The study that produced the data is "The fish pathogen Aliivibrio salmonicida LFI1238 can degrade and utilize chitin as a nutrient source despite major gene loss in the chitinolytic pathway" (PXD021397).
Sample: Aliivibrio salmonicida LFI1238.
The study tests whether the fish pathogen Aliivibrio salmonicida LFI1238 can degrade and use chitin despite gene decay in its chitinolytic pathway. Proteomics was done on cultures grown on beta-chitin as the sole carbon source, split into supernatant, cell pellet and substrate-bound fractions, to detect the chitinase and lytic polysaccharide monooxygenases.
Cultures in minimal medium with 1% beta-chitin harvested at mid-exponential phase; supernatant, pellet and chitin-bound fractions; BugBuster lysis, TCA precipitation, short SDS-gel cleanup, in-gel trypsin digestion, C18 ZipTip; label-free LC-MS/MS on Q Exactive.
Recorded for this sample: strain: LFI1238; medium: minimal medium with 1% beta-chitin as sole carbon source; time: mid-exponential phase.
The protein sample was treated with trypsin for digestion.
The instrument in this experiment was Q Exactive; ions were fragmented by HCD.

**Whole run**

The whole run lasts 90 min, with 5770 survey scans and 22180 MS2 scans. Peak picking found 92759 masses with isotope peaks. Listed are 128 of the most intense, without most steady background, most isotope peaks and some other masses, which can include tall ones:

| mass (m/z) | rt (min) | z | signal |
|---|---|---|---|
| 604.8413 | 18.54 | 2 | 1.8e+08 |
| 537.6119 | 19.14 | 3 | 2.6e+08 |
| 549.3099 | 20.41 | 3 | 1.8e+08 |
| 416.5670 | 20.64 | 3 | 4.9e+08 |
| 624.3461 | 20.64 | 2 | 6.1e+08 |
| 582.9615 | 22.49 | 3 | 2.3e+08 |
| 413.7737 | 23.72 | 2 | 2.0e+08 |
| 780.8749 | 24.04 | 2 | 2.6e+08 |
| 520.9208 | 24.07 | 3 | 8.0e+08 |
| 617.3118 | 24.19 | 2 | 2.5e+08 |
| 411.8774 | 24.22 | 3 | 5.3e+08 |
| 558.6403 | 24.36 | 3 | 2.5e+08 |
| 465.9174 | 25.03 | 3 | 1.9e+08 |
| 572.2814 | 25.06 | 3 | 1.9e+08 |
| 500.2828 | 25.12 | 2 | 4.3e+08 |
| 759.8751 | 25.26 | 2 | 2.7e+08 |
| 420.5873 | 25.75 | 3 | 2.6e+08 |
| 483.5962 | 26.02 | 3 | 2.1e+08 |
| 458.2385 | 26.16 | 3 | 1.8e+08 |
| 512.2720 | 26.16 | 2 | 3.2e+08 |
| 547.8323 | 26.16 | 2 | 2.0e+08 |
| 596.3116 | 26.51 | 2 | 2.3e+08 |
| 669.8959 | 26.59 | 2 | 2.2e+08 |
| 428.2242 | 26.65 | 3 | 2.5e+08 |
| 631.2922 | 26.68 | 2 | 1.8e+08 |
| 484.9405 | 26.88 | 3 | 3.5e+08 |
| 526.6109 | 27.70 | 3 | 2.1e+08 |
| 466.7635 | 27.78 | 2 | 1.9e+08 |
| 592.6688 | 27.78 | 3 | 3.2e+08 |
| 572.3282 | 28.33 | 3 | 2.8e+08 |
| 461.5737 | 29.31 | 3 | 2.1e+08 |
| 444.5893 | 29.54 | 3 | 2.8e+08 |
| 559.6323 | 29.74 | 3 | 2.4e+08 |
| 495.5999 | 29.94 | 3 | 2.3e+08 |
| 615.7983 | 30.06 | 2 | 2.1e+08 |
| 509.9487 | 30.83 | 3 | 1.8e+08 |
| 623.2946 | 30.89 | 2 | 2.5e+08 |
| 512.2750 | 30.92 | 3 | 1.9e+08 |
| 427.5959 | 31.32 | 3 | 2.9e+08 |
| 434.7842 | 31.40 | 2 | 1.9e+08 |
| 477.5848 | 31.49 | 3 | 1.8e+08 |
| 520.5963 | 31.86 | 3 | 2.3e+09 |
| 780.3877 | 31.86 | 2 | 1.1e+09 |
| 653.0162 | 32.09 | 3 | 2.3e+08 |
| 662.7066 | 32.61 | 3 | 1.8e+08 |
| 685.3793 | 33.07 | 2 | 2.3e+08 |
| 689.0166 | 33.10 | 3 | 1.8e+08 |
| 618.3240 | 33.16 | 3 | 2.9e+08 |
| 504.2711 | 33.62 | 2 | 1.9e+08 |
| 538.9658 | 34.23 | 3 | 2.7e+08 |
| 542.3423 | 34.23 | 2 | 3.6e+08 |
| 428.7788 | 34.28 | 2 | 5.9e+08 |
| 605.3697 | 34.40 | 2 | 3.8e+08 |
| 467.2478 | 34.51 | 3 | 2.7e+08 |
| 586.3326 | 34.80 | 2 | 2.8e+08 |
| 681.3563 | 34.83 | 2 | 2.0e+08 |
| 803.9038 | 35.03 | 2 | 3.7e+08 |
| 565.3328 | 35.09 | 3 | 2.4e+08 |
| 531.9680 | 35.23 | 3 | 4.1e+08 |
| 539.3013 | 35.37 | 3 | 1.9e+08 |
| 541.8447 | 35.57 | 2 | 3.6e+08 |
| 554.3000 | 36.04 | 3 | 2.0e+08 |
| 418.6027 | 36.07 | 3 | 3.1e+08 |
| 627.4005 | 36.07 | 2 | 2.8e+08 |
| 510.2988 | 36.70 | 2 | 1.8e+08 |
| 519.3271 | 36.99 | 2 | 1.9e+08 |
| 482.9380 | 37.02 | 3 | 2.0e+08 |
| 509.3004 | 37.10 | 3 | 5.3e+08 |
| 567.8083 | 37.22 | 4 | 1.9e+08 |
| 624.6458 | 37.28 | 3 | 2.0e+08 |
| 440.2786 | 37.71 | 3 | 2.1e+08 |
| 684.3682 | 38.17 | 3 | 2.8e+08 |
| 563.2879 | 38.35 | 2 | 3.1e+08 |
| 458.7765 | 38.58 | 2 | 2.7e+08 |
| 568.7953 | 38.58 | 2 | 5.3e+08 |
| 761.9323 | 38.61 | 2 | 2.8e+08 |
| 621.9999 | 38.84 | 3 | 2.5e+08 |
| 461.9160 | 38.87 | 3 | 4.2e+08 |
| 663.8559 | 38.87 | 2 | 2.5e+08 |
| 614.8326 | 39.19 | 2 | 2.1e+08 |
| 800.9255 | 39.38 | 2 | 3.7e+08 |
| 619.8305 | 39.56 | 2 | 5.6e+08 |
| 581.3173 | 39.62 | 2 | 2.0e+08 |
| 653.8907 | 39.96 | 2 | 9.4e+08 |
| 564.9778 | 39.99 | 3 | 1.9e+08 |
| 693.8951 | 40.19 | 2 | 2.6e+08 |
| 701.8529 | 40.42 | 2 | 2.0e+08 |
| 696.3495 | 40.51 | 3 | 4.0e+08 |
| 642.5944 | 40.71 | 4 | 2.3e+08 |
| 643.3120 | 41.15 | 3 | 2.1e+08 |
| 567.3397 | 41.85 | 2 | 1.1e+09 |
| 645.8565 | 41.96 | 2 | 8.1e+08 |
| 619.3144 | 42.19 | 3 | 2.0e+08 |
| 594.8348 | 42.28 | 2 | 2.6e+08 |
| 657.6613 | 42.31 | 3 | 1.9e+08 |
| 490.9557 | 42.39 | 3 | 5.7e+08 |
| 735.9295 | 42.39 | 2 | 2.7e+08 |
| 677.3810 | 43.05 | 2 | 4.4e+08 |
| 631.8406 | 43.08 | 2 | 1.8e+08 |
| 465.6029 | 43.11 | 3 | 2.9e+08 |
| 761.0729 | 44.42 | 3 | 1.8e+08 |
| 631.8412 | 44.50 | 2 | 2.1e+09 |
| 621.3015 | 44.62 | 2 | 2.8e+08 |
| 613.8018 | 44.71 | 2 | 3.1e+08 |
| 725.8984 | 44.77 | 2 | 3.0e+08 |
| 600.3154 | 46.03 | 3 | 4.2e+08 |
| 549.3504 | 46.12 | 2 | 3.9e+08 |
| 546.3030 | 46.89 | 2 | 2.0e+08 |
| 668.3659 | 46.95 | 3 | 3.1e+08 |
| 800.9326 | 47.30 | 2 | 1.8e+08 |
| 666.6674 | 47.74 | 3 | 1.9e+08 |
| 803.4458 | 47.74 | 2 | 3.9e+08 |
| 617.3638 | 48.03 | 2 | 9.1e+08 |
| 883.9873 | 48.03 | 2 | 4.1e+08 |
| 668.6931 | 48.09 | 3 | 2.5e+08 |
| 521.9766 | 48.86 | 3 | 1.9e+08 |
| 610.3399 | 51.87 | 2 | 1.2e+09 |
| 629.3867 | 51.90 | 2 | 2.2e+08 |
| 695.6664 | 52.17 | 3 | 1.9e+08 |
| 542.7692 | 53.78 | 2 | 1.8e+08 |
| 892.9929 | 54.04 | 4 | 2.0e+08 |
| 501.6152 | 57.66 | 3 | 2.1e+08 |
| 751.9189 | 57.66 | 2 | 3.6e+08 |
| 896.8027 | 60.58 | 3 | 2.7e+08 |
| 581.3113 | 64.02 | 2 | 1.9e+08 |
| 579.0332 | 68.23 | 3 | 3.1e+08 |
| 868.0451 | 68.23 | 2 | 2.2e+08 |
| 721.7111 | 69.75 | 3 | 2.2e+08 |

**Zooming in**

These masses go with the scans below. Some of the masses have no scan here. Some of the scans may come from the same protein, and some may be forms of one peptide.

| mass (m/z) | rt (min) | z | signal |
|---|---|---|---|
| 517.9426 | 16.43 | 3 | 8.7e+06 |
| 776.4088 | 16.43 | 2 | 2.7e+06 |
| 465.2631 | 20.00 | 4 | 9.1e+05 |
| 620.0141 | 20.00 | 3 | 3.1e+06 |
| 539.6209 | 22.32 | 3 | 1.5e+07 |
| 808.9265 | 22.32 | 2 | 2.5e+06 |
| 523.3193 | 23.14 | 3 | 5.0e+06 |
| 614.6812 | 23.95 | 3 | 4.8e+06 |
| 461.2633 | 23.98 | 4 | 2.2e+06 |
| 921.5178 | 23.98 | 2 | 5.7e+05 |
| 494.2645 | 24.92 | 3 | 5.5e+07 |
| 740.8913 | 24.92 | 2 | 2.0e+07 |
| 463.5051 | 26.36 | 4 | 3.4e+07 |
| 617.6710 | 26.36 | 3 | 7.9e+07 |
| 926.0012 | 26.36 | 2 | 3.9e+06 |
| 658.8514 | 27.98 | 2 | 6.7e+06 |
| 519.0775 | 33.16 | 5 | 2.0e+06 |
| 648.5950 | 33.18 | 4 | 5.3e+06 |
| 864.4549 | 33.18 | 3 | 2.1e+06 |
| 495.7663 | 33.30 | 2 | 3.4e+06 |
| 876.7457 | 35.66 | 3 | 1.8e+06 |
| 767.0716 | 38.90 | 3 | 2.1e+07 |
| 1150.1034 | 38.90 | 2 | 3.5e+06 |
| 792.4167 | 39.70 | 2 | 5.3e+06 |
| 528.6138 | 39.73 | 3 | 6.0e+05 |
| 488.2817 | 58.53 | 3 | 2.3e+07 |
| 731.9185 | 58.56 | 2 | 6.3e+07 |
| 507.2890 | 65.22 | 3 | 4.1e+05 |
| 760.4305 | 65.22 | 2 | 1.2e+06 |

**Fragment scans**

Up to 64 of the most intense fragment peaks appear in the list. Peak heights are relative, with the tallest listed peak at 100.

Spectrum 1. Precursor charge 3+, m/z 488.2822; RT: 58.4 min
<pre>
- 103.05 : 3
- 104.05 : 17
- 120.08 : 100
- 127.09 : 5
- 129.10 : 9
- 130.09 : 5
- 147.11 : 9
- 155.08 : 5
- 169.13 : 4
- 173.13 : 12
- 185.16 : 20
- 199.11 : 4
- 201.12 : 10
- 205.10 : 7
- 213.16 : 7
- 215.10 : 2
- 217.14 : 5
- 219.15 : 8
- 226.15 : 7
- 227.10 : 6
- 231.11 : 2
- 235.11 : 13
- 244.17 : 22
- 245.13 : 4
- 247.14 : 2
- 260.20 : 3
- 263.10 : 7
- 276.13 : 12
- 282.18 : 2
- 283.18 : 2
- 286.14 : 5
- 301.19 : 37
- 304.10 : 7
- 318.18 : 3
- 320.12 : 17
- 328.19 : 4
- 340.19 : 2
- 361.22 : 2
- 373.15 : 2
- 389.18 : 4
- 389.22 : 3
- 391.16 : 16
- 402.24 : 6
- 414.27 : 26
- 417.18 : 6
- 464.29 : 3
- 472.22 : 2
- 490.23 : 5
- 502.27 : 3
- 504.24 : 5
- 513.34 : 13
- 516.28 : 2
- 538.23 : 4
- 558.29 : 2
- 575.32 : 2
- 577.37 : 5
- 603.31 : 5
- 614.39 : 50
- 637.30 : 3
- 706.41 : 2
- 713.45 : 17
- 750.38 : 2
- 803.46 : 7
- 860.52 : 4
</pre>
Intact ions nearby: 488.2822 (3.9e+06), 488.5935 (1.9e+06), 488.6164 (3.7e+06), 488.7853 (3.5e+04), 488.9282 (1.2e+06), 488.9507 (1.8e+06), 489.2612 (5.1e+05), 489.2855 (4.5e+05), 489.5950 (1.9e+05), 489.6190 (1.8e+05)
Peptide candidates:
#1 IVDFGAFVTVLGPK (prob. 0.99)
From: Polyribonucleotide nucleotidyltransferase (pnp, B6ENE6)
Ion assignments: immonium F 120.08, GP-CO internal 127.09, y1-H2O+ 129.10, y1-NH3+ 130.09, y1+ 147.11, GP internal 155.08, VT-CO internal 173.13, a2+ 185.16, VT internal 201.12, FG internal 205.10, b2+ 213.16, VD internal 215.10, FV-CO internal 219.15, y2-H2O+ 226.15, DF-CO internal 235.11, y2+ 244.17, FV internal 247.14, DF internal 263.10, FGA internal 276.13, y3-H2O+ 283.18, y3+ 301.19, AFV internal 318.18, DFG internal 320.12, b3+ 328.19, DFGA internal 391.16, y4+ 414.27, y5+ 513.34, a6+ 575.32, b6+ 603.31, y6+ 614.39, y7+ 713.45, b7+ 750.38, y8+ 860.52
Probable co-eluting peptide: IMGDLMPELGFLK [z=3] - b2+ 245.13, y2+ 260.20, b4+ 417.18, y4+ 464.29, y5+ 577.37, y6+ 706.41, y7+ 803.46

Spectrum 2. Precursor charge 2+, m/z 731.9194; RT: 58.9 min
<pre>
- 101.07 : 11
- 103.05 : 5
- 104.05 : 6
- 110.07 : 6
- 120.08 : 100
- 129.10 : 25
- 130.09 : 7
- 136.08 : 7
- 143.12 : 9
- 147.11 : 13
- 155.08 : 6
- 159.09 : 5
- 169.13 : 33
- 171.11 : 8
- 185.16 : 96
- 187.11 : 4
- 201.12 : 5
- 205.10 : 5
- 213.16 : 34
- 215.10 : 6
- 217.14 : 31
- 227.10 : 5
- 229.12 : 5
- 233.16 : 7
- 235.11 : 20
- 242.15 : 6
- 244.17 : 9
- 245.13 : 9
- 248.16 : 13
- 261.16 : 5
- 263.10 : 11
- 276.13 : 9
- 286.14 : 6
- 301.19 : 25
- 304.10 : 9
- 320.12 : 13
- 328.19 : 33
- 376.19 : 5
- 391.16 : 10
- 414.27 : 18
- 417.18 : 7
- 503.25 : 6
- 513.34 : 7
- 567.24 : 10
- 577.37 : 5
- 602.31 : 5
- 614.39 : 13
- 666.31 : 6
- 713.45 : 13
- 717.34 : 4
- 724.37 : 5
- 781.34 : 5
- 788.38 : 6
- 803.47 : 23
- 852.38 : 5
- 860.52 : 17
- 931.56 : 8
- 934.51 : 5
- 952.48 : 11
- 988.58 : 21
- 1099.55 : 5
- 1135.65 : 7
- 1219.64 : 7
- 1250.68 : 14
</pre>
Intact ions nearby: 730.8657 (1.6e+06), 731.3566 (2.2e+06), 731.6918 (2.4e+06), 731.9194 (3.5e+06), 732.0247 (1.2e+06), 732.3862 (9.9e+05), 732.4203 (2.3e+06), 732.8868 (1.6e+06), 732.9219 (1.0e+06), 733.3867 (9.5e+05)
The same neutral mass as scan 1, in a different charge state and at about the same time. Recurring here: that scan's y1+, y2+, y3+, y4+, y5+, y6+, y7+ and y8+.
Peptide candidates:
#1 IVDFGAFVTVLGPK (prob. 0.99)
From: Polyribonucleotide nucleotidyltransferase (pnp, B6ENE6)
Ion assignments: immonium F 120.08, y1-H2O+ 129.10, y1-NH3+ 130.09, LG-CO internal 143.12, y1+ 147.11, GP internal 155.08, LG internal 171.11, a2+ 185.16, VD-CO internal 187.11, VT internal 201.12, FG internal 205.10, b2+ 213.16, VD internal 215.10, DF-CO internal 235.11, y2+ 244.17, DF internal 263.10, FGA internal 276.13, y3+ 301.19, DFG internal 320.12, b3+ 328.19, DFGA internal 391.16, y4+ 414.27, y5+ 513.34, y6+ 614.39, y7+ 713.45, y8+ 860.52, y9+ 931.56, y10+ 988.58, y11+ 1135.65, y12+ 1250.68
Probable co-eluting peptide: IMGDLMPELGFLK [z=2] - b2+ 245.13, b4+ 417.18, y5+ 577.37, y7+ 803.47, y8+ 934.51, y11+ 1219.64

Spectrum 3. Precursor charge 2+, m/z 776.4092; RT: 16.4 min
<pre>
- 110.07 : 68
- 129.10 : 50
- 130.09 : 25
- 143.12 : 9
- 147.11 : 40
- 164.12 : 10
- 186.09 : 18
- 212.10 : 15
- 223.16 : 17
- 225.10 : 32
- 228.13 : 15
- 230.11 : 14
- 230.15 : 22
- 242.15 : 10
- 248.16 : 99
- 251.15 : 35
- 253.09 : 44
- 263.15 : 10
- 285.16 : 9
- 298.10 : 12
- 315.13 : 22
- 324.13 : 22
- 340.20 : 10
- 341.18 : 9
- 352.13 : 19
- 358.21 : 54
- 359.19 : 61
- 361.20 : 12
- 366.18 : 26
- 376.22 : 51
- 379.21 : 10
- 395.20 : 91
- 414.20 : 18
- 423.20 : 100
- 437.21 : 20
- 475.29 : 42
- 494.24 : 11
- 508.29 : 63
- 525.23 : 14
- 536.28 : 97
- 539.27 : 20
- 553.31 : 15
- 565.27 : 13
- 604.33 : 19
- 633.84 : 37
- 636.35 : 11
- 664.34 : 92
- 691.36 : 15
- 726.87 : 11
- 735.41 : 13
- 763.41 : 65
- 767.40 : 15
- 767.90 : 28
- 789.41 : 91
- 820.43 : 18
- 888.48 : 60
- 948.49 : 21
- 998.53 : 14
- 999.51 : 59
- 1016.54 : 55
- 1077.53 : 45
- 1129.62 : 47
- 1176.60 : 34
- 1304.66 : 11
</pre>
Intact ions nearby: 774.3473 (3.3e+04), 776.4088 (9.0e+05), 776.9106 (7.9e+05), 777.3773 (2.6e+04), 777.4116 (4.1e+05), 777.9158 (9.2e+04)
Peptide candidates:
#1 VADHLQVGQEVQTK (prob. 0.99)
From: Polyribonucleotide nucleotidyltransferase (pnp, B6ENE6)
Ion assignments: immonium H 110.07, y1-H2O+ 129.10, y1-NH3+ 130.09, a2+ 143.12, y1+ 147.11, GQ internal 186.09, QT-H2O internal 212.10, HL-CO internal 223.16, DH-CO internal 225.10, QV internal 228.13, QT internal 230.11, y2-H2O+ 230.15, LQ internal 242.15, y2+ 248.16, HL internal 251.15, DH internal 253.09, QVG internal 285.16, GQE internal 315.13, ADH internal 324.13, y3-H2O+ 358.21, y3-NH3+ 359.19, DHL internal 366.18, y3+ 376.22, HLQ internal 379.21, a4+ 395.20, VGQE internal 414.20, b4+ 423.20, ADHL internal 437.21, y4+ 475.29, DHLQ internal 494.24, a5+ 508.29, b5+ 536.28, b10++ 539.27, y5+ 604.33, y11++ 633.84, a6+ 636.35, b6+ 664.34, y12++ 691.36, y13++ 726.87, a7+ 735.41, b7+ 763.41, p-H2O++ 767.40, p-NH3++ 767.90, y7+ 789.41, b8+ 820.43, y8+ 888.48, b9+ 948.49, y9-H2O+ 998.53, y9-NH3+ 999.51, y9+ 1016.54, b10+ 1077.53, y10+ 1129.62, b11+ 1176.60, b12+ 1304.66

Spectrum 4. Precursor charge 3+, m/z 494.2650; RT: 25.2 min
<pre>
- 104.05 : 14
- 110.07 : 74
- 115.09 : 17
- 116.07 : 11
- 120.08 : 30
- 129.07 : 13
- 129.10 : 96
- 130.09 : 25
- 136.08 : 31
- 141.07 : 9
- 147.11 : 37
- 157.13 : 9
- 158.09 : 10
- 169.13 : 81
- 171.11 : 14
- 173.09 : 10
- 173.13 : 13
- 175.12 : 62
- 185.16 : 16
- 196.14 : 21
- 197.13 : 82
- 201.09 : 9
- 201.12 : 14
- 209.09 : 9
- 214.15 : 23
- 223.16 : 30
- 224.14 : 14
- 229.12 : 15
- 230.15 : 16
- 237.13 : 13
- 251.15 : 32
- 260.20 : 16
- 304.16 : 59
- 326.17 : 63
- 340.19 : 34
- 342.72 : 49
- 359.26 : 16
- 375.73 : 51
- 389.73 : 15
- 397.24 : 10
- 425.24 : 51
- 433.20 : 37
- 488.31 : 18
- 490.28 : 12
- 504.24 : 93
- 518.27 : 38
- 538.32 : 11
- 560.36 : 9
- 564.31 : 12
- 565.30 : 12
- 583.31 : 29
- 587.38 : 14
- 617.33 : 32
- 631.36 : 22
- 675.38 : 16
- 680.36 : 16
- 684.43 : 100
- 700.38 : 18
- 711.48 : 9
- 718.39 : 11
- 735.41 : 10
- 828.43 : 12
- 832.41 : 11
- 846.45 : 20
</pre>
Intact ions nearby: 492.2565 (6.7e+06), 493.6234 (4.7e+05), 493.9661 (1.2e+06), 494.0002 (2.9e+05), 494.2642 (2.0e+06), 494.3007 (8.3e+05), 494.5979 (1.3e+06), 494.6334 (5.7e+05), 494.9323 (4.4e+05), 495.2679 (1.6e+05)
Peptide candidates:
#1 EGLVHISQIAEER (prob. 0.99)
From: Polyribonucleotide nucleotidyltransferase (pnp, B6ENE6)
Ion assignments: immonium H 110.07, y1-NH3+ 158.09, y1+ 175.12, y2+ 304.16, y3+ 433.20, y4+ 504.24, b5-H2O+ 518.27, y5+ 617.33, b6-H2O+ 631.36, b7-H2O+ 718.39, y7+ 832.41, b8-H2O+ 846.45
Probable co-eluting peptide: QLTKEPVPVEVLK [z=3] - y1+ 147.11, y2+ 260.20, y3+ 359.26, y4+ 488.31, y5+ 587.38, y6+ 684.43

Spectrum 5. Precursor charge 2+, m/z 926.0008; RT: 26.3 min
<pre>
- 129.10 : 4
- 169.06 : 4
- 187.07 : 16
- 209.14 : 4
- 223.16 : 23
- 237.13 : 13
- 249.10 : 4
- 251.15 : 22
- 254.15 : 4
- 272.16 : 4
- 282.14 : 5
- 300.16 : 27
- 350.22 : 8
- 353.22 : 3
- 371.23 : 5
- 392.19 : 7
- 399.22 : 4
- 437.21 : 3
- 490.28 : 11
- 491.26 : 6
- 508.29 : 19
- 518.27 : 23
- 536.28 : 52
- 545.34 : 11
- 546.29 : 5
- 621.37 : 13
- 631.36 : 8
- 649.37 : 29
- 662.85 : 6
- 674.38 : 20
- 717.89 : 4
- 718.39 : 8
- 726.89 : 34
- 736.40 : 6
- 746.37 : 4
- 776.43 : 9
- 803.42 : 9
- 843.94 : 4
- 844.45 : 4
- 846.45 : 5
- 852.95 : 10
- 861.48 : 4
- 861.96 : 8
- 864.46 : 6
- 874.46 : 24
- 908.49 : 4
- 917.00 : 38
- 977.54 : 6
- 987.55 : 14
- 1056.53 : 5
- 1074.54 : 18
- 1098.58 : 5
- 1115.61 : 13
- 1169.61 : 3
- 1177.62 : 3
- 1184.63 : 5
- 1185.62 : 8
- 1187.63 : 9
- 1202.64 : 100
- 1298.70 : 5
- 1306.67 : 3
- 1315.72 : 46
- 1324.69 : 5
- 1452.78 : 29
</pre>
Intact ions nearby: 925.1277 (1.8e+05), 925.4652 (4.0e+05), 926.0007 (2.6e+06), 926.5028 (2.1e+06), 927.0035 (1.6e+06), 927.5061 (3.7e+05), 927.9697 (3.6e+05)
Relative to scan 4, this peptide measures about 370.21 Da heavier. Shifted by that mass: scan 4's y1+ to 545.34 (y4+ here), y2+ to 674.38 (y5+ here), y3+ to 803.42 (y6+ here), y4+ to 874.46 (y7+ here), y5+ to 987.55 (y8+ here).
Peptide candidates:
#1 EGLVHISQIAEERIEK (prob. 0.99)
From: Polyribonucleotide nucleotidyltransferase (pnp, B6ENE6)
Ion assignments: y1-H2O+ 129.10, b2-H2O+ 169.06, b2+ 187.07, VH-CO internal 209.14, HI-CO internal 223.16, VH internal 237.13, HI internal 251.15, a3+ 272.16, b3-H2O+ 282.14, b3+ 300.16, LVH internal 350.22, y3-H2O+ 371.23, b4+ 399.22, a5+ 508.29, b5-H2O+ 518.27, b5+ 536.28, y4+ 545.34, a6+ 621.37, b6-H2O+ 631.36, b6+ 649.37, y5+ 674.38, y12-H2O++ 717.89, b7-H2O+ 718.39, y12++ 726.89, b7+ 736.40, y13++ 776.43, y6+ 803.42, b15-H2O++ 843.94, b15-H2O++ M+1 844.45, b8-H2O+ 846.45, b15++ 852.95, y15++ 861.48, b8+ 864.46, y7+ 874.46, p-H2O++ 917.00, b9+ 977.54, y8+ 987.55, y9-NH3+ 1098.58, y9+ 1115.61, b11+ 1177.62, y10-H2O+ 1184.63, y10-NH3+ 1185.62, y10+ 1202.64, y11-NH3+ 1298.70, b12+ 1306.67, y11+ 1315.72, y12+ 1452.78

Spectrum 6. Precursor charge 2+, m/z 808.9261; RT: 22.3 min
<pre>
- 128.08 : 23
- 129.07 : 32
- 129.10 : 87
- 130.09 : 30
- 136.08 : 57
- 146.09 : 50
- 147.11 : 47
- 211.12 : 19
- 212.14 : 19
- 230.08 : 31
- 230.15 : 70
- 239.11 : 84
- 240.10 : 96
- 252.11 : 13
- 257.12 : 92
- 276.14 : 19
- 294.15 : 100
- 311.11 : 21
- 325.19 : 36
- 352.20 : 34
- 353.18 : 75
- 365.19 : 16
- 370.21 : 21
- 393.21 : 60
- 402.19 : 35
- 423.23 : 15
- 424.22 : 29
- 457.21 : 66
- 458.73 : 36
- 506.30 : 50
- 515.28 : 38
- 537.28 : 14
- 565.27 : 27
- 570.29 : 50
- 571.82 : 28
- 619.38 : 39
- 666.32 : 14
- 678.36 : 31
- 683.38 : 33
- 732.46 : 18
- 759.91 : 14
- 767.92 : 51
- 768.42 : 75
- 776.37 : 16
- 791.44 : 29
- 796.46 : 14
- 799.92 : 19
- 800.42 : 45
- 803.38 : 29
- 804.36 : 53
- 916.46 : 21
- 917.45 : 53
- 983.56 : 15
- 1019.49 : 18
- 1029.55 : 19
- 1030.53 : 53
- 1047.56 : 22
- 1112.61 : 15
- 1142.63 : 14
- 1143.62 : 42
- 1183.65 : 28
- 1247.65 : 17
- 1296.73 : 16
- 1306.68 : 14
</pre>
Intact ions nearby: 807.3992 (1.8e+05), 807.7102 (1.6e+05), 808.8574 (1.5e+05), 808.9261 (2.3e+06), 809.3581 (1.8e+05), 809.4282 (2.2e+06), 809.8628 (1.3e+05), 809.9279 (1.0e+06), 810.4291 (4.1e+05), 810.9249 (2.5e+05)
Peptide candidates:
#1 QQIAENHIILYM[+15.9949]K (prob. 0.99)
From: Glutaredoxin (VSAL_I1859, B6ENQ0)
Ion assignments: y1-H2O+ 129.10, y1-NH3+ 130.09, immonium Y 136.08, y1+ 147.11, y2-CH4SO+ 230.15, b2-H2O+ 239.11, b2-NH3+ 240.10, NH internal 252.11, b2+ 257.12, y2-H2O+ 276.14, y2+ 294.15, YM[+15.9949] internal 311.11, b3-H2O+ 352.20, b3-NH3+ 353.18, NHI internal 365.19, b3+ 370.21, y3-CH4SO+ 393.21, b7-H2O++ 402.19, b4-H2O+ 423.23, b4-NH3+ 424.22, y3+ 457.21, b8-H2O++ 458.73, y4-CH4SO+ 506.30, b9-H2O++ 515.28, ILYM[+15.9949] internal 537.28, b10-H2O++ 571.82, y5-CH4SO+ 619.38, b6-H2O+ 666.32, y5+ 683.38, y6-CH4SO+ 732.46, y6+ 796.46, p-H2O++ 799.92, p-NH3++ 800.42, b7-H2O+ 803.38, b7-NH3+ 804.36, b8-H2O+ 916.46, b8-NH3+ 917.45, y8-CH4SO+ 983.56, b9-H2O+ 1029.55, b9-NH3+ 1030.53, b9+ 1047.56, y9-CH4SO+ 1112.61, b10-H2O+ 1142.63, b10-NH3+ 1143.62, y10-CH4SO+ 1183.65, y10+ 1247.65, y11-CH4SO+ 1296.73, b11-NH3+ 1306.68

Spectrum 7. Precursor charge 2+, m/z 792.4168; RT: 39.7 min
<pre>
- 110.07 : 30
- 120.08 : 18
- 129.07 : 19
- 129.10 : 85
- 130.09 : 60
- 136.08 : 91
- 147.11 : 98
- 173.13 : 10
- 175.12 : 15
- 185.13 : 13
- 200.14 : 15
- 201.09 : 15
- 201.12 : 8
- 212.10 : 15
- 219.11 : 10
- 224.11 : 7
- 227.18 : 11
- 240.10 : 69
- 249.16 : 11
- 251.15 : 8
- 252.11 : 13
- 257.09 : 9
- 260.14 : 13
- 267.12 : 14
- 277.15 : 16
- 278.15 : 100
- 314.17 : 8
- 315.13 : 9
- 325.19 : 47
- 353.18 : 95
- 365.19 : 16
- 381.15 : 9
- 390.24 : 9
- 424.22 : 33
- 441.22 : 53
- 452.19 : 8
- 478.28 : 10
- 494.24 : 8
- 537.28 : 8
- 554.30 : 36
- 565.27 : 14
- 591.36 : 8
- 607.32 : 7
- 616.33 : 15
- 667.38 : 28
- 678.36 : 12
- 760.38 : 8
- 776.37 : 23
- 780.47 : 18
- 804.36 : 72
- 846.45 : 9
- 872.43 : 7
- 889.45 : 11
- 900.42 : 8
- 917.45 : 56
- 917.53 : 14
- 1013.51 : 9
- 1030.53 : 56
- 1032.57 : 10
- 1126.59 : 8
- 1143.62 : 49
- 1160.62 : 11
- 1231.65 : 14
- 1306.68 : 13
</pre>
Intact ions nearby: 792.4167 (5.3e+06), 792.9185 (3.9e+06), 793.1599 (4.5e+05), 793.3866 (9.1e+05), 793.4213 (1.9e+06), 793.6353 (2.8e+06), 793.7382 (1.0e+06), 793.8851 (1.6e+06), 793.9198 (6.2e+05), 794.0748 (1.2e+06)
Peptide candidates:
#1 [-17.0265]-QQIAENHIILYMK (prob. 0.99)
From: Glutaredoxin (VSAL_I1859, B6ENQ0)
Ion assignments: immonium H 110.07, y1-H2O+ 129.10, y1-NH3+ 130.09, immonium Y 136.08, y1+ 147.11, IA internal 185.13, AE internal 201.09, a2+ 212.10, NH-CO internal 224.11, II internal 227.18, b2+ 240.10, LY-CO internal 249.16, HI internal 251.15, NH internal 252.11, y2-H2O+ 260.14, LY internal 277.15, y2+ 278.15, IAE internal 314.17, AEN internal 315.13, a3+ 325.19, b3+ 353.18, NHI internal 365.19, ENH internal 381.15, ILY internal 390.24, b4+ 424.22, y3+ 441.22, AENH internal 452.19, NHII internal 478.28, ENHI internal 494.24, y4-NH3+ 537.28, y4+ 554.30, y10-H2O++ 607.32, y10++ 616.33, y5+ 667.38, a7+ 776.37, y6+ 780.47, b7+ 804.36, a8+ 889.45, b8-NH3+ 900.42, b8+ 917.45, y7+ 917.53, b9-NH3+ 1013.51, b9+ 1030.53, b10-NH3+ 1126.59, b10+ 1143.62, y9+ 1160.62, y10+ 1231.65, b11+ 1306.68

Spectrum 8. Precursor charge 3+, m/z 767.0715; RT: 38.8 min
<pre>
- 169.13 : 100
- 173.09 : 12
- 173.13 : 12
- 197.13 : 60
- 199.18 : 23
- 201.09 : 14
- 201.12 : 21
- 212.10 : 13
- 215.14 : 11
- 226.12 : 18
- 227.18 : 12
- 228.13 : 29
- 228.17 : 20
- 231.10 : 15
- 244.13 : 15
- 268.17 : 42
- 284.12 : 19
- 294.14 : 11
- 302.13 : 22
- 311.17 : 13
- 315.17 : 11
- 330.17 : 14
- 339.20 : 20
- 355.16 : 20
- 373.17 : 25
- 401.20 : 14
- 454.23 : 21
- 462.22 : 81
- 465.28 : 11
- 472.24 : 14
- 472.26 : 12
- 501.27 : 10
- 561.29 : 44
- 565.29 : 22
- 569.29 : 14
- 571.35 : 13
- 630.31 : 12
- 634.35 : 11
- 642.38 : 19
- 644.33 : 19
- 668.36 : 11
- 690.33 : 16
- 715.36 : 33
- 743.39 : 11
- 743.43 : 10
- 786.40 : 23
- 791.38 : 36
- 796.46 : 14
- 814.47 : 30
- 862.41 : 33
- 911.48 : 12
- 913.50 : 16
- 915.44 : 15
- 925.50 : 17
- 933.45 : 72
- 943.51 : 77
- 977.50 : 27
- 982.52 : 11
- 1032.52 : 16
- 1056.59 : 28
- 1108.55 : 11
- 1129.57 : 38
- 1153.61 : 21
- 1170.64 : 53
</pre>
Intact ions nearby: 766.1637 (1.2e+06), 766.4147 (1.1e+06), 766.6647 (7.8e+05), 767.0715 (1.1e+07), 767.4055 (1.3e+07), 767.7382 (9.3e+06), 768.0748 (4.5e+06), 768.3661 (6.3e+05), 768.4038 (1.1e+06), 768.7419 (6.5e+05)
Peptide candidates:
#1 LSIKEATAELNPVAATEVKDAE (prob. 0.99)
From: Polyribonucleotide nucleotidyltransferase (pnp, B6ENE6)
Ion assignments: PV-CO internal 169.13, AT internal 173.09, a2+ 173.13, PV internal 197.13, y2-H2O+ 201.09, b2+ 201.12, NP internal 212.10, LN internal 228.13, VK internal 228.17, TE internal 231.10, KD internal 244.13, PVA internal 268.17, EAT-H2O internal 284.12, EAT internal 302.13, NPV internal 311.17, KDA internal 315.17, TEV internal 330.17, PVAA internal 339.20, EATA internal 373.17, ATEV internal 401.20, ELNP internal 454.23, y4+ 462.22, EVKD internal 472.24, b9++ 472.26, y5+ 561.29, y11++ 565.29, PVAATE internal 569.29, b5+ 571.35, b12++ 634.35, b6+ 642.38, y6+ 690.33, b7+ 743.43, y7+ 791.38, b8-H2O+ 796.46, b8+ 814.47, y8+ 862.41, y9-H2O+ 915.44, b9-H2O+ 925.50, y9+ 933.45, b9+ 943.51, y10+ 1032.52, b10+ 1056.59, y11+ 1129.57, b11-NH3+ 1153.61, b11+ 1170.64

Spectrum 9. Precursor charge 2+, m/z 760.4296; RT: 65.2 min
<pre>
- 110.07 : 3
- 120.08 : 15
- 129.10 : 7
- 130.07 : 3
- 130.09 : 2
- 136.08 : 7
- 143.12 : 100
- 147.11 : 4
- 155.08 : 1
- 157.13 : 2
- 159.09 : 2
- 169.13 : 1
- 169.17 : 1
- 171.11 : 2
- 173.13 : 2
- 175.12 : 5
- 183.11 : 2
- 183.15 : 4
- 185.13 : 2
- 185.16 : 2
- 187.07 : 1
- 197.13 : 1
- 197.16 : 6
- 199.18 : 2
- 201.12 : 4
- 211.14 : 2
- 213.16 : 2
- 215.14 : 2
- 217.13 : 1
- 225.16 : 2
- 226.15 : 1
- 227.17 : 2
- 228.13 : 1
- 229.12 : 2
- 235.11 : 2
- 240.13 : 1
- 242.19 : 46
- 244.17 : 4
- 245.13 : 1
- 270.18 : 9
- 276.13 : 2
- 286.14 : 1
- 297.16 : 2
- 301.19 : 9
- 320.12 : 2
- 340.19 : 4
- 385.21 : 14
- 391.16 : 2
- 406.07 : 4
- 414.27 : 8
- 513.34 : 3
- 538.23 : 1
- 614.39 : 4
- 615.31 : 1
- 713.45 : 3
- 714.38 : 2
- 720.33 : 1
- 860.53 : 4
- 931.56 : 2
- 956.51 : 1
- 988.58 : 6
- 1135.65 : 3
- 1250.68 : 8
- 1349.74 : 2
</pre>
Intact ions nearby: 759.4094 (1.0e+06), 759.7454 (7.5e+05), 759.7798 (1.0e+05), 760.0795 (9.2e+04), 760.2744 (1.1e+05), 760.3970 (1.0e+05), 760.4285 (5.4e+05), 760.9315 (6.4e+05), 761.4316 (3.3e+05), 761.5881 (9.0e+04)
Against scan 1, this peptide measures about 57.02 Da heavier. The peaks in common include scan 1's y1+, y2+, y3+, y4+, y5+, y6+, y7+ and y8+. Moved by the same mass: that scan's b2+ to 270.18, b3+ to 385.21.
Peptide candidates:
#1 [+57.0215]-IVDFGAFVTVLGPK (prob. 0.90)
From: Polyribonucleotide nucleotidyltransferase (pnp, B6ENE6)
Ion assignments: immonium F 120.08, y1-H2O+ 129.10, y1-NH3+ 130.09, a1+ 143.12, y1+ 147.11, GP internal 155.08, b1+ 171.11, VT-CO internal 173.13, VT-H2O internal 183.11, VL-CO internal 185.16, VT internal 201.12, VL internal 213.16, y2-H2O+ 226.15, a2+ 242.19, y2+ 244.17, b2+ 270.18, FGA internal 276.13, y3+ 301.19, DFG internal 320.12, b3+ 385.21, DFGA internal 391.16, y4+ 414.27, y5+ 513.34, y6+ 614.39, y7+ 713.45, y8+ 860.53, y9+ 931.56, y10+ 988.58, y11+ 1135.65, y12+ 1250.68, y13+ 1349.74

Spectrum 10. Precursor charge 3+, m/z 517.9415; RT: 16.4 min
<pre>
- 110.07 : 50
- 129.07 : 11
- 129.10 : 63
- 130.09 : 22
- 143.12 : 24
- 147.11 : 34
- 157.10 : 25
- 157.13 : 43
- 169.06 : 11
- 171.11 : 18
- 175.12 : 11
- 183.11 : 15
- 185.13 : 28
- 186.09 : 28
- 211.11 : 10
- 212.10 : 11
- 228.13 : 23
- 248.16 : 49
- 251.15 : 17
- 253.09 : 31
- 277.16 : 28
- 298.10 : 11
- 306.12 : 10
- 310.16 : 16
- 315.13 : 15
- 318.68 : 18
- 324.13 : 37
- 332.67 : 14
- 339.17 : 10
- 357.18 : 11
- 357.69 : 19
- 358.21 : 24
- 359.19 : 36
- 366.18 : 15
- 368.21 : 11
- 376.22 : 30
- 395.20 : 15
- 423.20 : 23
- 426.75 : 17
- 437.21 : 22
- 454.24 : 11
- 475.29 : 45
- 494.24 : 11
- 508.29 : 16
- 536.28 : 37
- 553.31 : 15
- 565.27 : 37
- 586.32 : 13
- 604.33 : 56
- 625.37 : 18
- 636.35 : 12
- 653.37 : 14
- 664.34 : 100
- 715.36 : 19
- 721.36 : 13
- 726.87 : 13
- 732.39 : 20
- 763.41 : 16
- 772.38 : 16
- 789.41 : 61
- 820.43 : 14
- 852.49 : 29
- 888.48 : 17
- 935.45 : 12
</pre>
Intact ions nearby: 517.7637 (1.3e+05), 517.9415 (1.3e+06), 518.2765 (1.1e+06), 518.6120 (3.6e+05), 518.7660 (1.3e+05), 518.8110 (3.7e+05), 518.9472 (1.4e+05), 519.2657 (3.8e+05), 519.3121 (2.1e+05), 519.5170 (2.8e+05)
Same neutral mass as scan 3, in a different charge state and at about the same time. Recurring here: that scan's y1+, y2+, y3+, y4+, y5+, y7+, y8+ and y13++.
Peptide candidates:
#1 VADHLQVGQEVQTK (prob. 0.99)
From: Polyribonucleotide nucleotidyltransferase (pnp, B6ENE6)
Ion assignments: immonium H 110.07, y1-H2O+ 129.10, y1-NH3+ 130.09, a2+ 143.12, y1+ 147.11, VG internal 157.10, b2+ 171.11, GQ internal 186.09, b4++ 212.10, QV internal 228.13, y2+ 248.16, HL internal 251.15, DH internal 253.09, GQE internal 315.13, ADH internal 324.13, b6++ 332.67, QEV-H2O internal 339.17, QEV internal 357.18, y6-H2O++ 357.69, y3-H2O+ 358.21, y3-NH3+ 359.19, DHL internal 366.18, y3+ 376.22, a4+ 395.20, b4+ 423.20, ADHL internal 437.21, y4+ 475.29, DHLQ internal 494.24, a5+ 508.29, b5+ 536.28, y5-H2O+ 586.32, y5+ 604.33, a6+ 636.35, b6+ 664.34, y6-NH3+ 715.36, y13++ 726.87, y6+ 732.39, b7+ 763.41, y7-NH3+ 772.38, y7+ 789.41, b8+ 820.43, y8+ 888.48

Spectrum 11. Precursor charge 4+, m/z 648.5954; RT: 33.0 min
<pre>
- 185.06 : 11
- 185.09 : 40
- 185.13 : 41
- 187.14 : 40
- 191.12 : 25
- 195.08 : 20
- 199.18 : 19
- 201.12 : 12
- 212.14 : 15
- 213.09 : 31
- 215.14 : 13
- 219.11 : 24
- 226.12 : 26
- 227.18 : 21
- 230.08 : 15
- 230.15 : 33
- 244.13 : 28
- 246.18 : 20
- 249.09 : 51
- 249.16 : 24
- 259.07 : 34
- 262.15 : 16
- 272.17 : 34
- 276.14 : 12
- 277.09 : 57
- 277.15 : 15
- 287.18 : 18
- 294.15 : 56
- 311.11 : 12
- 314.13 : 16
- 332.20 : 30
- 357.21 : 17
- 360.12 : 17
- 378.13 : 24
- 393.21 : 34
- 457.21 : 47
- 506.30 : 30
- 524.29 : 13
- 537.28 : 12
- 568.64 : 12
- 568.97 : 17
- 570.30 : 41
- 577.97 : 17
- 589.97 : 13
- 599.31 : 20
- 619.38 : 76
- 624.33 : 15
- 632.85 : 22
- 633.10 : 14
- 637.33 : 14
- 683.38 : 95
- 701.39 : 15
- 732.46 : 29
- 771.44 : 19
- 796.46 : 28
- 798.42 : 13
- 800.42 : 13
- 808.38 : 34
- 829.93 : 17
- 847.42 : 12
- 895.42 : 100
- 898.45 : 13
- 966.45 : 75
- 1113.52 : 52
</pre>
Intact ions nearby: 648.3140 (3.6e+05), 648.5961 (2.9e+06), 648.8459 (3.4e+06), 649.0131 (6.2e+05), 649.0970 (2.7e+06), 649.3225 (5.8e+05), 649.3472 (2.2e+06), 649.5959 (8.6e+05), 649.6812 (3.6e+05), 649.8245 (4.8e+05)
Compared with scan 6, this peptide measures about 974.51 Da heavier. Shared peaks include scan 6's y2+, y3+, y5+ and y6+.
Peptide candidates:
#1 M[+15.9949]ETIDKIKQQIAENHIILYM[+15.9949]K (prob. 0.99)
From: Glutaredoxin (VSAL_I1859, B6ENQ0)
Ion assignments: b2-CH4SO+ 213.09, y2-CH4SO+ 230.15, a2+ 249.09, b2-H2O+ 259.07, y2-H2O+ 276.14, b2+ 277.09, y2+ 294.15, b3-CH4SO+ 314.13, IDK internal 357.21, b3-H2O+ 360.12, b3+ 378.13, y3-CH4SO+ 393.21, y3+ 457.21, y4-CH4SO+ 506.30, y8++ 524.29, ILYM[+15.9949] internal 537.28, y4+ 570.30, b15+++ 599.31, y5-CH4SO+ 619.38, y10++ 624.33, y5+ 683.38, y6-CH4SO+ 732.46, y6+ 796.46, y13-NH3++ 800.42, b14++ 829.93, b7+ 847.42, b15++ 898.45

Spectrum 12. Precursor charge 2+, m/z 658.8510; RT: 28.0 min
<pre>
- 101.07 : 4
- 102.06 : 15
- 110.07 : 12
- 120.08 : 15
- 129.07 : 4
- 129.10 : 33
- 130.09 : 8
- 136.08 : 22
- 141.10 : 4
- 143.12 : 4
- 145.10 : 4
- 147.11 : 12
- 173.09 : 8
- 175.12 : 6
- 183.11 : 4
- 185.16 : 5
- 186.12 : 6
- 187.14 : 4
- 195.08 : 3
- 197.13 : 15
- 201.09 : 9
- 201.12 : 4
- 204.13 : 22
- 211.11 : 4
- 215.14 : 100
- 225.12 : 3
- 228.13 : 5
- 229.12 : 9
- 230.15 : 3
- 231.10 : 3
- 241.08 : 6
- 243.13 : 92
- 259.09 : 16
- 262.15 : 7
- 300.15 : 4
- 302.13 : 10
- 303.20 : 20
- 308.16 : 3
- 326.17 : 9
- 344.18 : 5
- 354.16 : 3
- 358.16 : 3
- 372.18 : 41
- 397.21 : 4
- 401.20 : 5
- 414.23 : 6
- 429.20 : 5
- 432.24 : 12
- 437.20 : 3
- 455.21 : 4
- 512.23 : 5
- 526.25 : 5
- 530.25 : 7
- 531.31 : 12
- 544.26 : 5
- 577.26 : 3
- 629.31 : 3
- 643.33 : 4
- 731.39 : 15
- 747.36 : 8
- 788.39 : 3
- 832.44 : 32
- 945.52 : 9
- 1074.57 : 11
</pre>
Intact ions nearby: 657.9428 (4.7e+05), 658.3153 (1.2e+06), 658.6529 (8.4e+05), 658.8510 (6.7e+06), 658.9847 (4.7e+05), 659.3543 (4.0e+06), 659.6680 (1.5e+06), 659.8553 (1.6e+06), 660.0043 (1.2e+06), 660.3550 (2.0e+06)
Peptide candidates:
#1 IEEITAEVEVGK (prob. 0.99)
From: Polyribonucleotide nucleotidyltransferase (pnp, B6ENE6)
Ion assignments: immonium E 102.06, y1-H2O+ 129.10, y1-NH3+ 130.09, TA-CO internal 145.10, y1+ 147.11, TA internal 173.09, y2-H2O+ 186.12, AE internal 201.09, EV-CO internal 201.12, y2+ 204.13, EV-H2O internal 211.11, a2+ 215.14, b2-H2O+ 225.12, EV internal 229.12, EE-CO internal 231.10, EE-H2O internal 241.08, b2+ 243.13, EE internal 259.09, AEV internal 300.15, TAE internal 302.13, y3+ 303.20, a3+ 344.18, b3-H2O+ 354.16, EVE internal 358.16, b3+ 372.18, TAEV internal 401.20, y4-H2O+ 414.23, AEVE internal 429.20, y4+ 432.24, y5+ 531.31, y6-NH3+ 643.33, y7+ 731.39, y8+ 832.44, y9+ 945.52, y10+ 1074.57

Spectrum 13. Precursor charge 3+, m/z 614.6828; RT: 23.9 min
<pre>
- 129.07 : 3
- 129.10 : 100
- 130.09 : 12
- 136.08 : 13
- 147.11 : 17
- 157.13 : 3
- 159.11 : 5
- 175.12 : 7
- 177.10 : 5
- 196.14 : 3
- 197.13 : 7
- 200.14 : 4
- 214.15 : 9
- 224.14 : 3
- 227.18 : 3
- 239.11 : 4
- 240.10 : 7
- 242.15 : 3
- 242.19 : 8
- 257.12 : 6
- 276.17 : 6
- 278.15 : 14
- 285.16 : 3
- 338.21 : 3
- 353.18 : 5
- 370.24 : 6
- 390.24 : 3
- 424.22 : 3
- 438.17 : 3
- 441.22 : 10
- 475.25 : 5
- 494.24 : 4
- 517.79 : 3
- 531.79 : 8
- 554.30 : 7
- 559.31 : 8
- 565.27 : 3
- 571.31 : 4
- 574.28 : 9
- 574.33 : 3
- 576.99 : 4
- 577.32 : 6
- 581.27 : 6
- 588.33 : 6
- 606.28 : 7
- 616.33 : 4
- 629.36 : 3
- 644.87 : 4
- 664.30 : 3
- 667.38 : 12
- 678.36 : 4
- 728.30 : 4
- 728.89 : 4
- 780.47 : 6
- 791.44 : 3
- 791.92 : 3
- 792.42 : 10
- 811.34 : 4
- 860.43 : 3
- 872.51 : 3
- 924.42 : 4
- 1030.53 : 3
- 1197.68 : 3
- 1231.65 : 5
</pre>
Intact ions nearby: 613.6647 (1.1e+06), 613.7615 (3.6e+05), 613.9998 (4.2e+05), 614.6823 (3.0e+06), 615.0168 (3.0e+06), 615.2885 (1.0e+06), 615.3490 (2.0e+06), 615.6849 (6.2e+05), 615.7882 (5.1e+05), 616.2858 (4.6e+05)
Against scan 7, the neutral mass is about 258.21 Da heavier. Recurring here: that scan's y1+, y2+, y3+, y4+, y5+, y6+, y10+ and y10++.
Peptide candidates:
#1 IKQQIAENHIILYMK (prob. 0.99)
From: Glutaredoxin (VSAL_I1859, B6ENQ0)
Ion assignments: y1-H2O+ 129.10, y1-NH3+ 130.09, immonium Y 136.08, y1+ 147.11, b2+ 242.19, y2+ 278.15, b3+ 370.24, ILY internal 390.24, y3+ 441.22, ENHI internal 494.24, b9++ 531.79, y4+ 554.30, y14+++ 576.99, y14+++ M+1 577.32, b10++ 588.33, y10++ 616.33, b11++ 644.87, y5+ 667.38, y6+ 780.47, y13-H2O++ 791.92, y13-NH3++ 792.42, y10+ 1231.65

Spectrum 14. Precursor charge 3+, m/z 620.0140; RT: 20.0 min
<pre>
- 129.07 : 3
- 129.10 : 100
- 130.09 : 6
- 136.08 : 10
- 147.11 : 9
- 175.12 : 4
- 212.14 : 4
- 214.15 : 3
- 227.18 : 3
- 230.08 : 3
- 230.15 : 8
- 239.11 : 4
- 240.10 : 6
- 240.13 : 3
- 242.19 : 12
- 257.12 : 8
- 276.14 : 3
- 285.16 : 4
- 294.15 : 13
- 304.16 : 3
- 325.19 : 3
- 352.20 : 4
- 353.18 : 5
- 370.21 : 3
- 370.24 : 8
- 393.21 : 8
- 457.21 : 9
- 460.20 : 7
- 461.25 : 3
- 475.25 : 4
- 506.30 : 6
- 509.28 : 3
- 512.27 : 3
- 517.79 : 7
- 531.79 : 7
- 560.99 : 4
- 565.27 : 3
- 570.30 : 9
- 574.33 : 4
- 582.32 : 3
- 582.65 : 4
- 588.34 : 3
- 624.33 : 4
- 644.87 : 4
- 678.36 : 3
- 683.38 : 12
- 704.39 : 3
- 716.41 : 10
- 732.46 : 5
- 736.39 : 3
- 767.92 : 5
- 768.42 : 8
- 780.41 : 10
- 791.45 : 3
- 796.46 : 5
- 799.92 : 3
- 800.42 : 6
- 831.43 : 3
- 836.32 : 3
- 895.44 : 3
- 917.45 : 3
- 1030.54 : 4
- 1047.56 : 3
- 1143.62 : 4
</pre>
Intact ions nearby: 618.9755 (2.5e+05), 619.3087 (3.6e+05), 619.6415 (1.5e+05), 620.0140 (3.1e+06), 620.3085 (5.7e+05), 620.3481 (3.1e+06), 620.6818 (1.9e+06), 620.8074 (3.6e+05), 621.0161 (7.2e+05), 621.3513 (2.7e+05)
Against scan 13, the neutral mass is about 15.99 Da heavier. Recurring here: scan 13's b2+, b3+, b9++, b11++ and y1+. Shifted by that mass: scan 13's y2+ to 294.15, y3+ to 457.21, y4+ to 570.30, y5+ to 683.38, y6+ to 796.46.
Peptide candidates:
#1 IKQQIAENHIILYM[+15.9949]K (prob. 0.99)
From: Glutaredoxin (VSAL_I1859, B6ENQ0)
Ion assignments: y1-H2O+ 129.10, y1-NH3+ 130.09, immonium Y 136.08, y1+ 147.11, y2-CH4SO+ 230.15, b2+ 242.19, y2-H2O+ 276.14, y2+ 294.15, QQI internal 370.21, b3+ 370.24, y3-CH4SO+ 393.21, y3+ 457.21, y4-CH4SO+ 506.30, b9++ 531.79, y4+ 570.30, y14+++ 582.32, y14+++ M+1 582.65, y10++ 624.33, b11++ 644.87, y5+ 683.38, y6-CH4SO+ 732.46, y12-NH3++ 736.39, y6+ 796.46, y13-H2O++ 799.92, y13-NH3++ 800.42, y8-NH3+ 1030.54, y8+ 1047.56

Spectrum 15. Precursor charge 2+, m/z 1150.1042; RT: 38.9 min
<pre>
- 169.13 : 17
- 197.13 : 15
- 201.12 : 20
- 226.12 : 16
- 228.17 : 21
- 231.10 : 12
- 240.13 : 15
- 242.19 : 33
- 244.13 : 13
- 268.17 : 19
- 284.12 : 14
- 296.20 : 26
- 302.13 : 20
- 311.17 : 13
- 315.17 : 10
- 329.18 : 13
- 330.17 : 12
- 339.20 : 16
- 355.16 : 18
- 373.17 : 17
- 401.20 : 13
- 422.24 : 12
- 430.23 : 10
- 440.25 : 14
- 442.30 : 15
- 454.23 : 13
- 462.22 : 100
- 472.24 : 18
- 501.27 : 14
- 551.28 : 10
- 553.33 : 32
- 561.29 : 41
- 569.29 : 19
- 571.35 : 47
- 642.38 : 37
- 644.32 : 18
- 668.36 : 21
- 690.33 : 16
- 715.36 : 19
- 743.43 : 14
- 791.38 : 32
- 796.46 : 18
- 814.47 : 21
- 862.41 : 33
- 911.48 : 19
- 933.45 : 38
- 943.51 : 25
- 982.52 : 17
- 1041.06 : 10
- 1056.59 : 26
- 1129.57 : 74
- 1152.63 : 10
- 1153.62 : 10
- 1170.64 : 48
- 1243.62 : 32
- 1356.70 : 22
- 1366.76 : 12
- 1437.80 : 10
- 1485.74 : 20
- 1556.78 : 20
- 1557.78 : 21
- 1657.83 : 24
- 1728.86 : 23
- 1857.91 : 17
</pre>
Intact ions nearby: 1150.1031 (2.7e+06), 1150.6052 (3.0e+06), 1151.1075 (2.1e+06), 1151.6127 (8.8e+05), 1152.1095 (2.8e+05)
Same neutral mass as scan 8, at another charge and at about the same time. The peaks in common include scan 8's b11+, y4+, y5+, y6+, y7+, y8+, y9+ and y11+.
Peptide candidates:
#1 LSIKEATAELNPVAATEVKDAE (prob. 0.99)
From: Polyribonucleotide nucleotidyltransferase (pnp, B6ENE6)
Ion assignments: PV-CO internal 169.13, PV internal 197.13, b2+ 201.12, VK internal 228.17, TE internal 231.10, IK internal 242.19, KD internal 244.13, PVA internal 268.17, EAT-H2O internal 284.12, b3-H2O+ 296.20, EAT internal 302.13, NPV internal 311.17, KDA internal 315.17, KEA internal 329.18, TEV internal 330.17, PVAA internal 339.20, EATA internal 373.17, ATEV internal 401.20, KEAT internal 430.23, PVAAT internal 440.25, b4+ 442.30, ELNP internal 454.23, y4+ 462.22, EVKD internal 472.24, b5-H2O+ 553.33, y5+ 561.29, PVAATE internal 569.29, b5+ 571.35, b6+ 642.38, y6+ 690.33, b7+ 743.43, y7+ 791.38, b8-H2O+ 796.46, b8+ 814.47, y8+ 862.41, y9+ 933.45, b9+ 943.51, b20++ 1041.06, b10+ 1056.59, y11+ 1129.57, b11-H2O+ 1152.63, b11-H2O+ M+1 1153.62, b11+ 1170.64, y12+ 1243.62, y13+ 1356.70, b13+ 1366.76, b14+ 1437.80, y14+ 1485.74, y15+ 1556.78, y15+ M+1 1557.78, y16+ 1657.83, y17+ 1728.86, y18+ 1857.91

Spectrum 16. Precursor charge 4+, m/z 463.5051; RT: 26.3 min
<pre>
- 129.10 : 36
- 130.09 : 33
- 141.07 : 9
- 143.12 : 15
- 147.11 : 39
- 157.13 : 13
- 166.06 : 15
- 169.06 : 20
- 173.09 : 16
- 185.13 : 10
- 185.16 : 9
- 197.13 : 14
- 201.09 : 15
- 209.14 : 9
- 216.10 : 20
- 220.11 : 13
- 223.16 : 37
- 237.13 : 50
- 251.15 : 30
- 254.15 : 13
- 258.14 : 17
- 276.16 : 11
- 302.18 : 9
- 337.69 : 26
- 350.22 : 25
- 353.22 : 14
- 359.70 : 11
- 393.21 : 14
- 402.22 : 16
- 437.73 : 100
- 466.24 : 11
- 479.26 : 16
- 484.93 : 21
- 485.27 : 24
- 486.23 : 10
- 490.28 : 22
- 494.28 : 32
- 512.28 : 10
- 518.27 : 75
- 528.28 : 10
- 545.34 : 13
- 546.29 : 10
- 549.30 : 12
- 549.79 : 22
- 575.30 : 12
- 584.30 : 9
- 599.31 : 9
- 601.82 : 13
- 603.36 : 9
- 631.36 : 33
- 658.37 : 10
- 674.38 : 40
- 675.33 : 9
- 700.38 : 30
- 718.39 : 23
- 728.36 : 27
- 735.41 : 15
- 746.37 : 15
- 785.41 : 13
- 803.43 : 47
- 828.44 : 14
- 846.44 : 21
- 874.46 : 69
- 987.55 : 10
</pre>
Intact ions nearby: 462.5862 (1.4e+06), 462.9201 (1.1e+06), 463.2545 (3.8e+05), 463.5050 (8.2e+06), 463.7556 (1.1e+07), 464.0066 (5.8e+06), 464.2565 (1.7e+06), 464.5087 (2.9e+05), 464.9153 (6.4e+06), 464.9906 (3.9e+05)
Same neutral mass as scan 5, in a different charge state and at about the same time. The peaks in common include scan 5's y4+, y5+, y6+, y7+ and y8+.
Peptide candidates:
#1 EGLVHISQIAEERIEK (prob. 0.99)
From: Polyribonucleotide nucleotidyltransferase (pnp, B6ENE6)
Ion assignments: y1-H2O+ 129.10, y1-NH3+ 130.09, y1+ 147.11, IA-CO internal 157.13, b2-H2O+ 169.06, AE-CO internal 173.09, IA internal 185.13, AE internal 201.09, VH-CO internal 209.14, SQ internal 216.10, HI-CO internal 223.16, VH internal 237.13, HI internal 251.15, y2-H2O+ 258.14, y2+ 276.16, y5++ 337.69, LVH internal 350.22, b7-H2O++ 359.70, y6-H2O++ 393.21, y6++ 402.22, y7++ 437.73, HISQ internal 466.24, y12+++ 484.93, y8-H2O++ 485.27, AEER internal 486.23, y8++ 494.28, b5-H2O+ 518.27, EERI internal 528.28, y4+ 545.34, y9-H2O++ 549.30, y9-NH3++ 549.79, y10++ 601.82, b6-H2O+ 631.36, y11++ 658.37, y5+ 674.38, b7-H2O+ 718.39, y6-H2O+ 785.41, y6+ 803.43, b8-H2O+ 846.44, y7+ 874.46, y8+ 987.55

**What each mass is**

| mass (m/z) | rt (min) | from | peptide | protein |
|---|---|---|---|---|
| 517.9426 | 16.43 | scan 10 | VADHLQVGQEVQTK | pnp |
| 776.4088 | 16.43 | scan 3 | VADHLQVGQEVQTK | pnp |
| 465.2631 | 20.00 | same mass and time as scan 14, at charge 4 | IKQQIAENHIILYM[+15.9949]K | Glutaredoxin (B6ENQ0) |
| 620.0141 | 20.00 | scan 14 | IKQQIAENHIILYM[+15.9949]K | Glutaredoxin (B6ENQ0) |
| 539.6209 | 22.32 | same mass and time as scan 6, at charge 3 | QQIAENHIILYM[+15.9949]K | Glutaredoxin (B6ENQ0) |
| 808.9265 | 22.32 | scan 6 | QQIAENHIILYM[+15.9949]K | Glutaredoxin (B6ENQ0) |
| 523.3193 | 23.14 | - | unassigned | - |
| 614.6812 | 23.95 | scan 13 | IKQQIAENHIILYMK | Glutaredoxin (B6ENQ0) |
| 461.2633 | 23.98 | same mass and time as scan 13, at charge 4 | IKQQIAENHIILYMK | Glutaredoxin (B6ENQ0) |
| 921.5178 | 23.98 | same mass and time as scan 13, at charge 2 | IKQQIAENHIILYMK | Glutaredoxin (B6ENQ0) |
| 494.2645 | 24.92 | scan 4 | EGLVHISQIAEER | pnp |
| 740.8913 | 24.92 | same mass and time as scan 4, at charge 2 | EGLVHISQIAEER | pnp |
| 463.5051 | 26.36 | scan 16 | EGLVHISQIAEERIEK | pnp |
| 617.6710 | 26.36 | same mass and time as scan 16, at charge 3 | EGLVHISQIAEERIEK | pnp |
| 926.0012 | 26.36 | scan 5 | EGLVHISQIAEERIEK | pnp |
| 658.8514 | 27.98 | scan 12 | IEEITAEVEVGK | pnp |
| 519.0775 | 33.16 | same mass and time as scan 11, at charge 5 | M[+15.9949]ETIDKIKQQIAENHIILYM[+15.9949]K | Glutaredoxin (B6ENQ0) |
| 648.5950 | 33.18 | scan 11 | M[+15.9949]ETIDKIKQQIAENHIILYM[+15.9949]K | Glutaredoxin (B6ENQ0) |
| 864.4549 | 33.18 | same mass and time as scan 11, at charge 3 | M[+15.9949]ETIDKIKQQIAENHIILYM[+15.9949]K | Glutaredoxin (B6ENQ0) |
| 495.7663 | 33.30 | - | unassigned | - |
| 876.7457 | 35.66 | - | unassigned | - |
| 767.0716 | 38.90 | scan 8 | LSIKEATAELNPVAATEVKDAE | pnp |
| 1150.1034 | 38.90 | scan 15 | LSIKEATAELNPVAATEVKDAE | pnp |
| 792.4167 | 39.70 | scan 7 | [-17.0265]-QQIAENHIILYMK | Glutaredoxin (B6ENQ0) |
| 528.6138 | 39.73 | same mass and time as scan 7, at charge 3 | [-17.0265]-QQIAENHIILYMK | Glutaredoxin (B6ENQ0) |
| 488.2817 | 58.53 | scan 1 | IVDFGAFVTVLGPK | pnp |
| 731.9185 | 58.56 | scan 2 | IVDFGAFVTVLGPK | pnp |
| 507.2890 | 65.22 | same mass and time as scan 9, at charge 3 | [+57.0215]-IVDFGAFVTVLGPK | pnp |
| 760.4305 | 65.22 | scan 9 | [+57.0215]-IVDFGAFVTVLGPK | pnp |

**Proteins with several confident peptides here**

- Scans 1, 2, 3, 4, 5, 8, 9, 10, 12, 15 and 16: 6 peptides of Polyribonucleotide nucleotidyltransferase (pnp, B6ENE6). These scans cover residues 613-624, 633-676 and 688-709 of its 709 residues.
- Scans 6, 7, 11, 13 and 14: 3 peptides of Glutaredoxin (VSAL_I1859, B6ENQ0). These scans cover residues 1-21 of its 111 residues.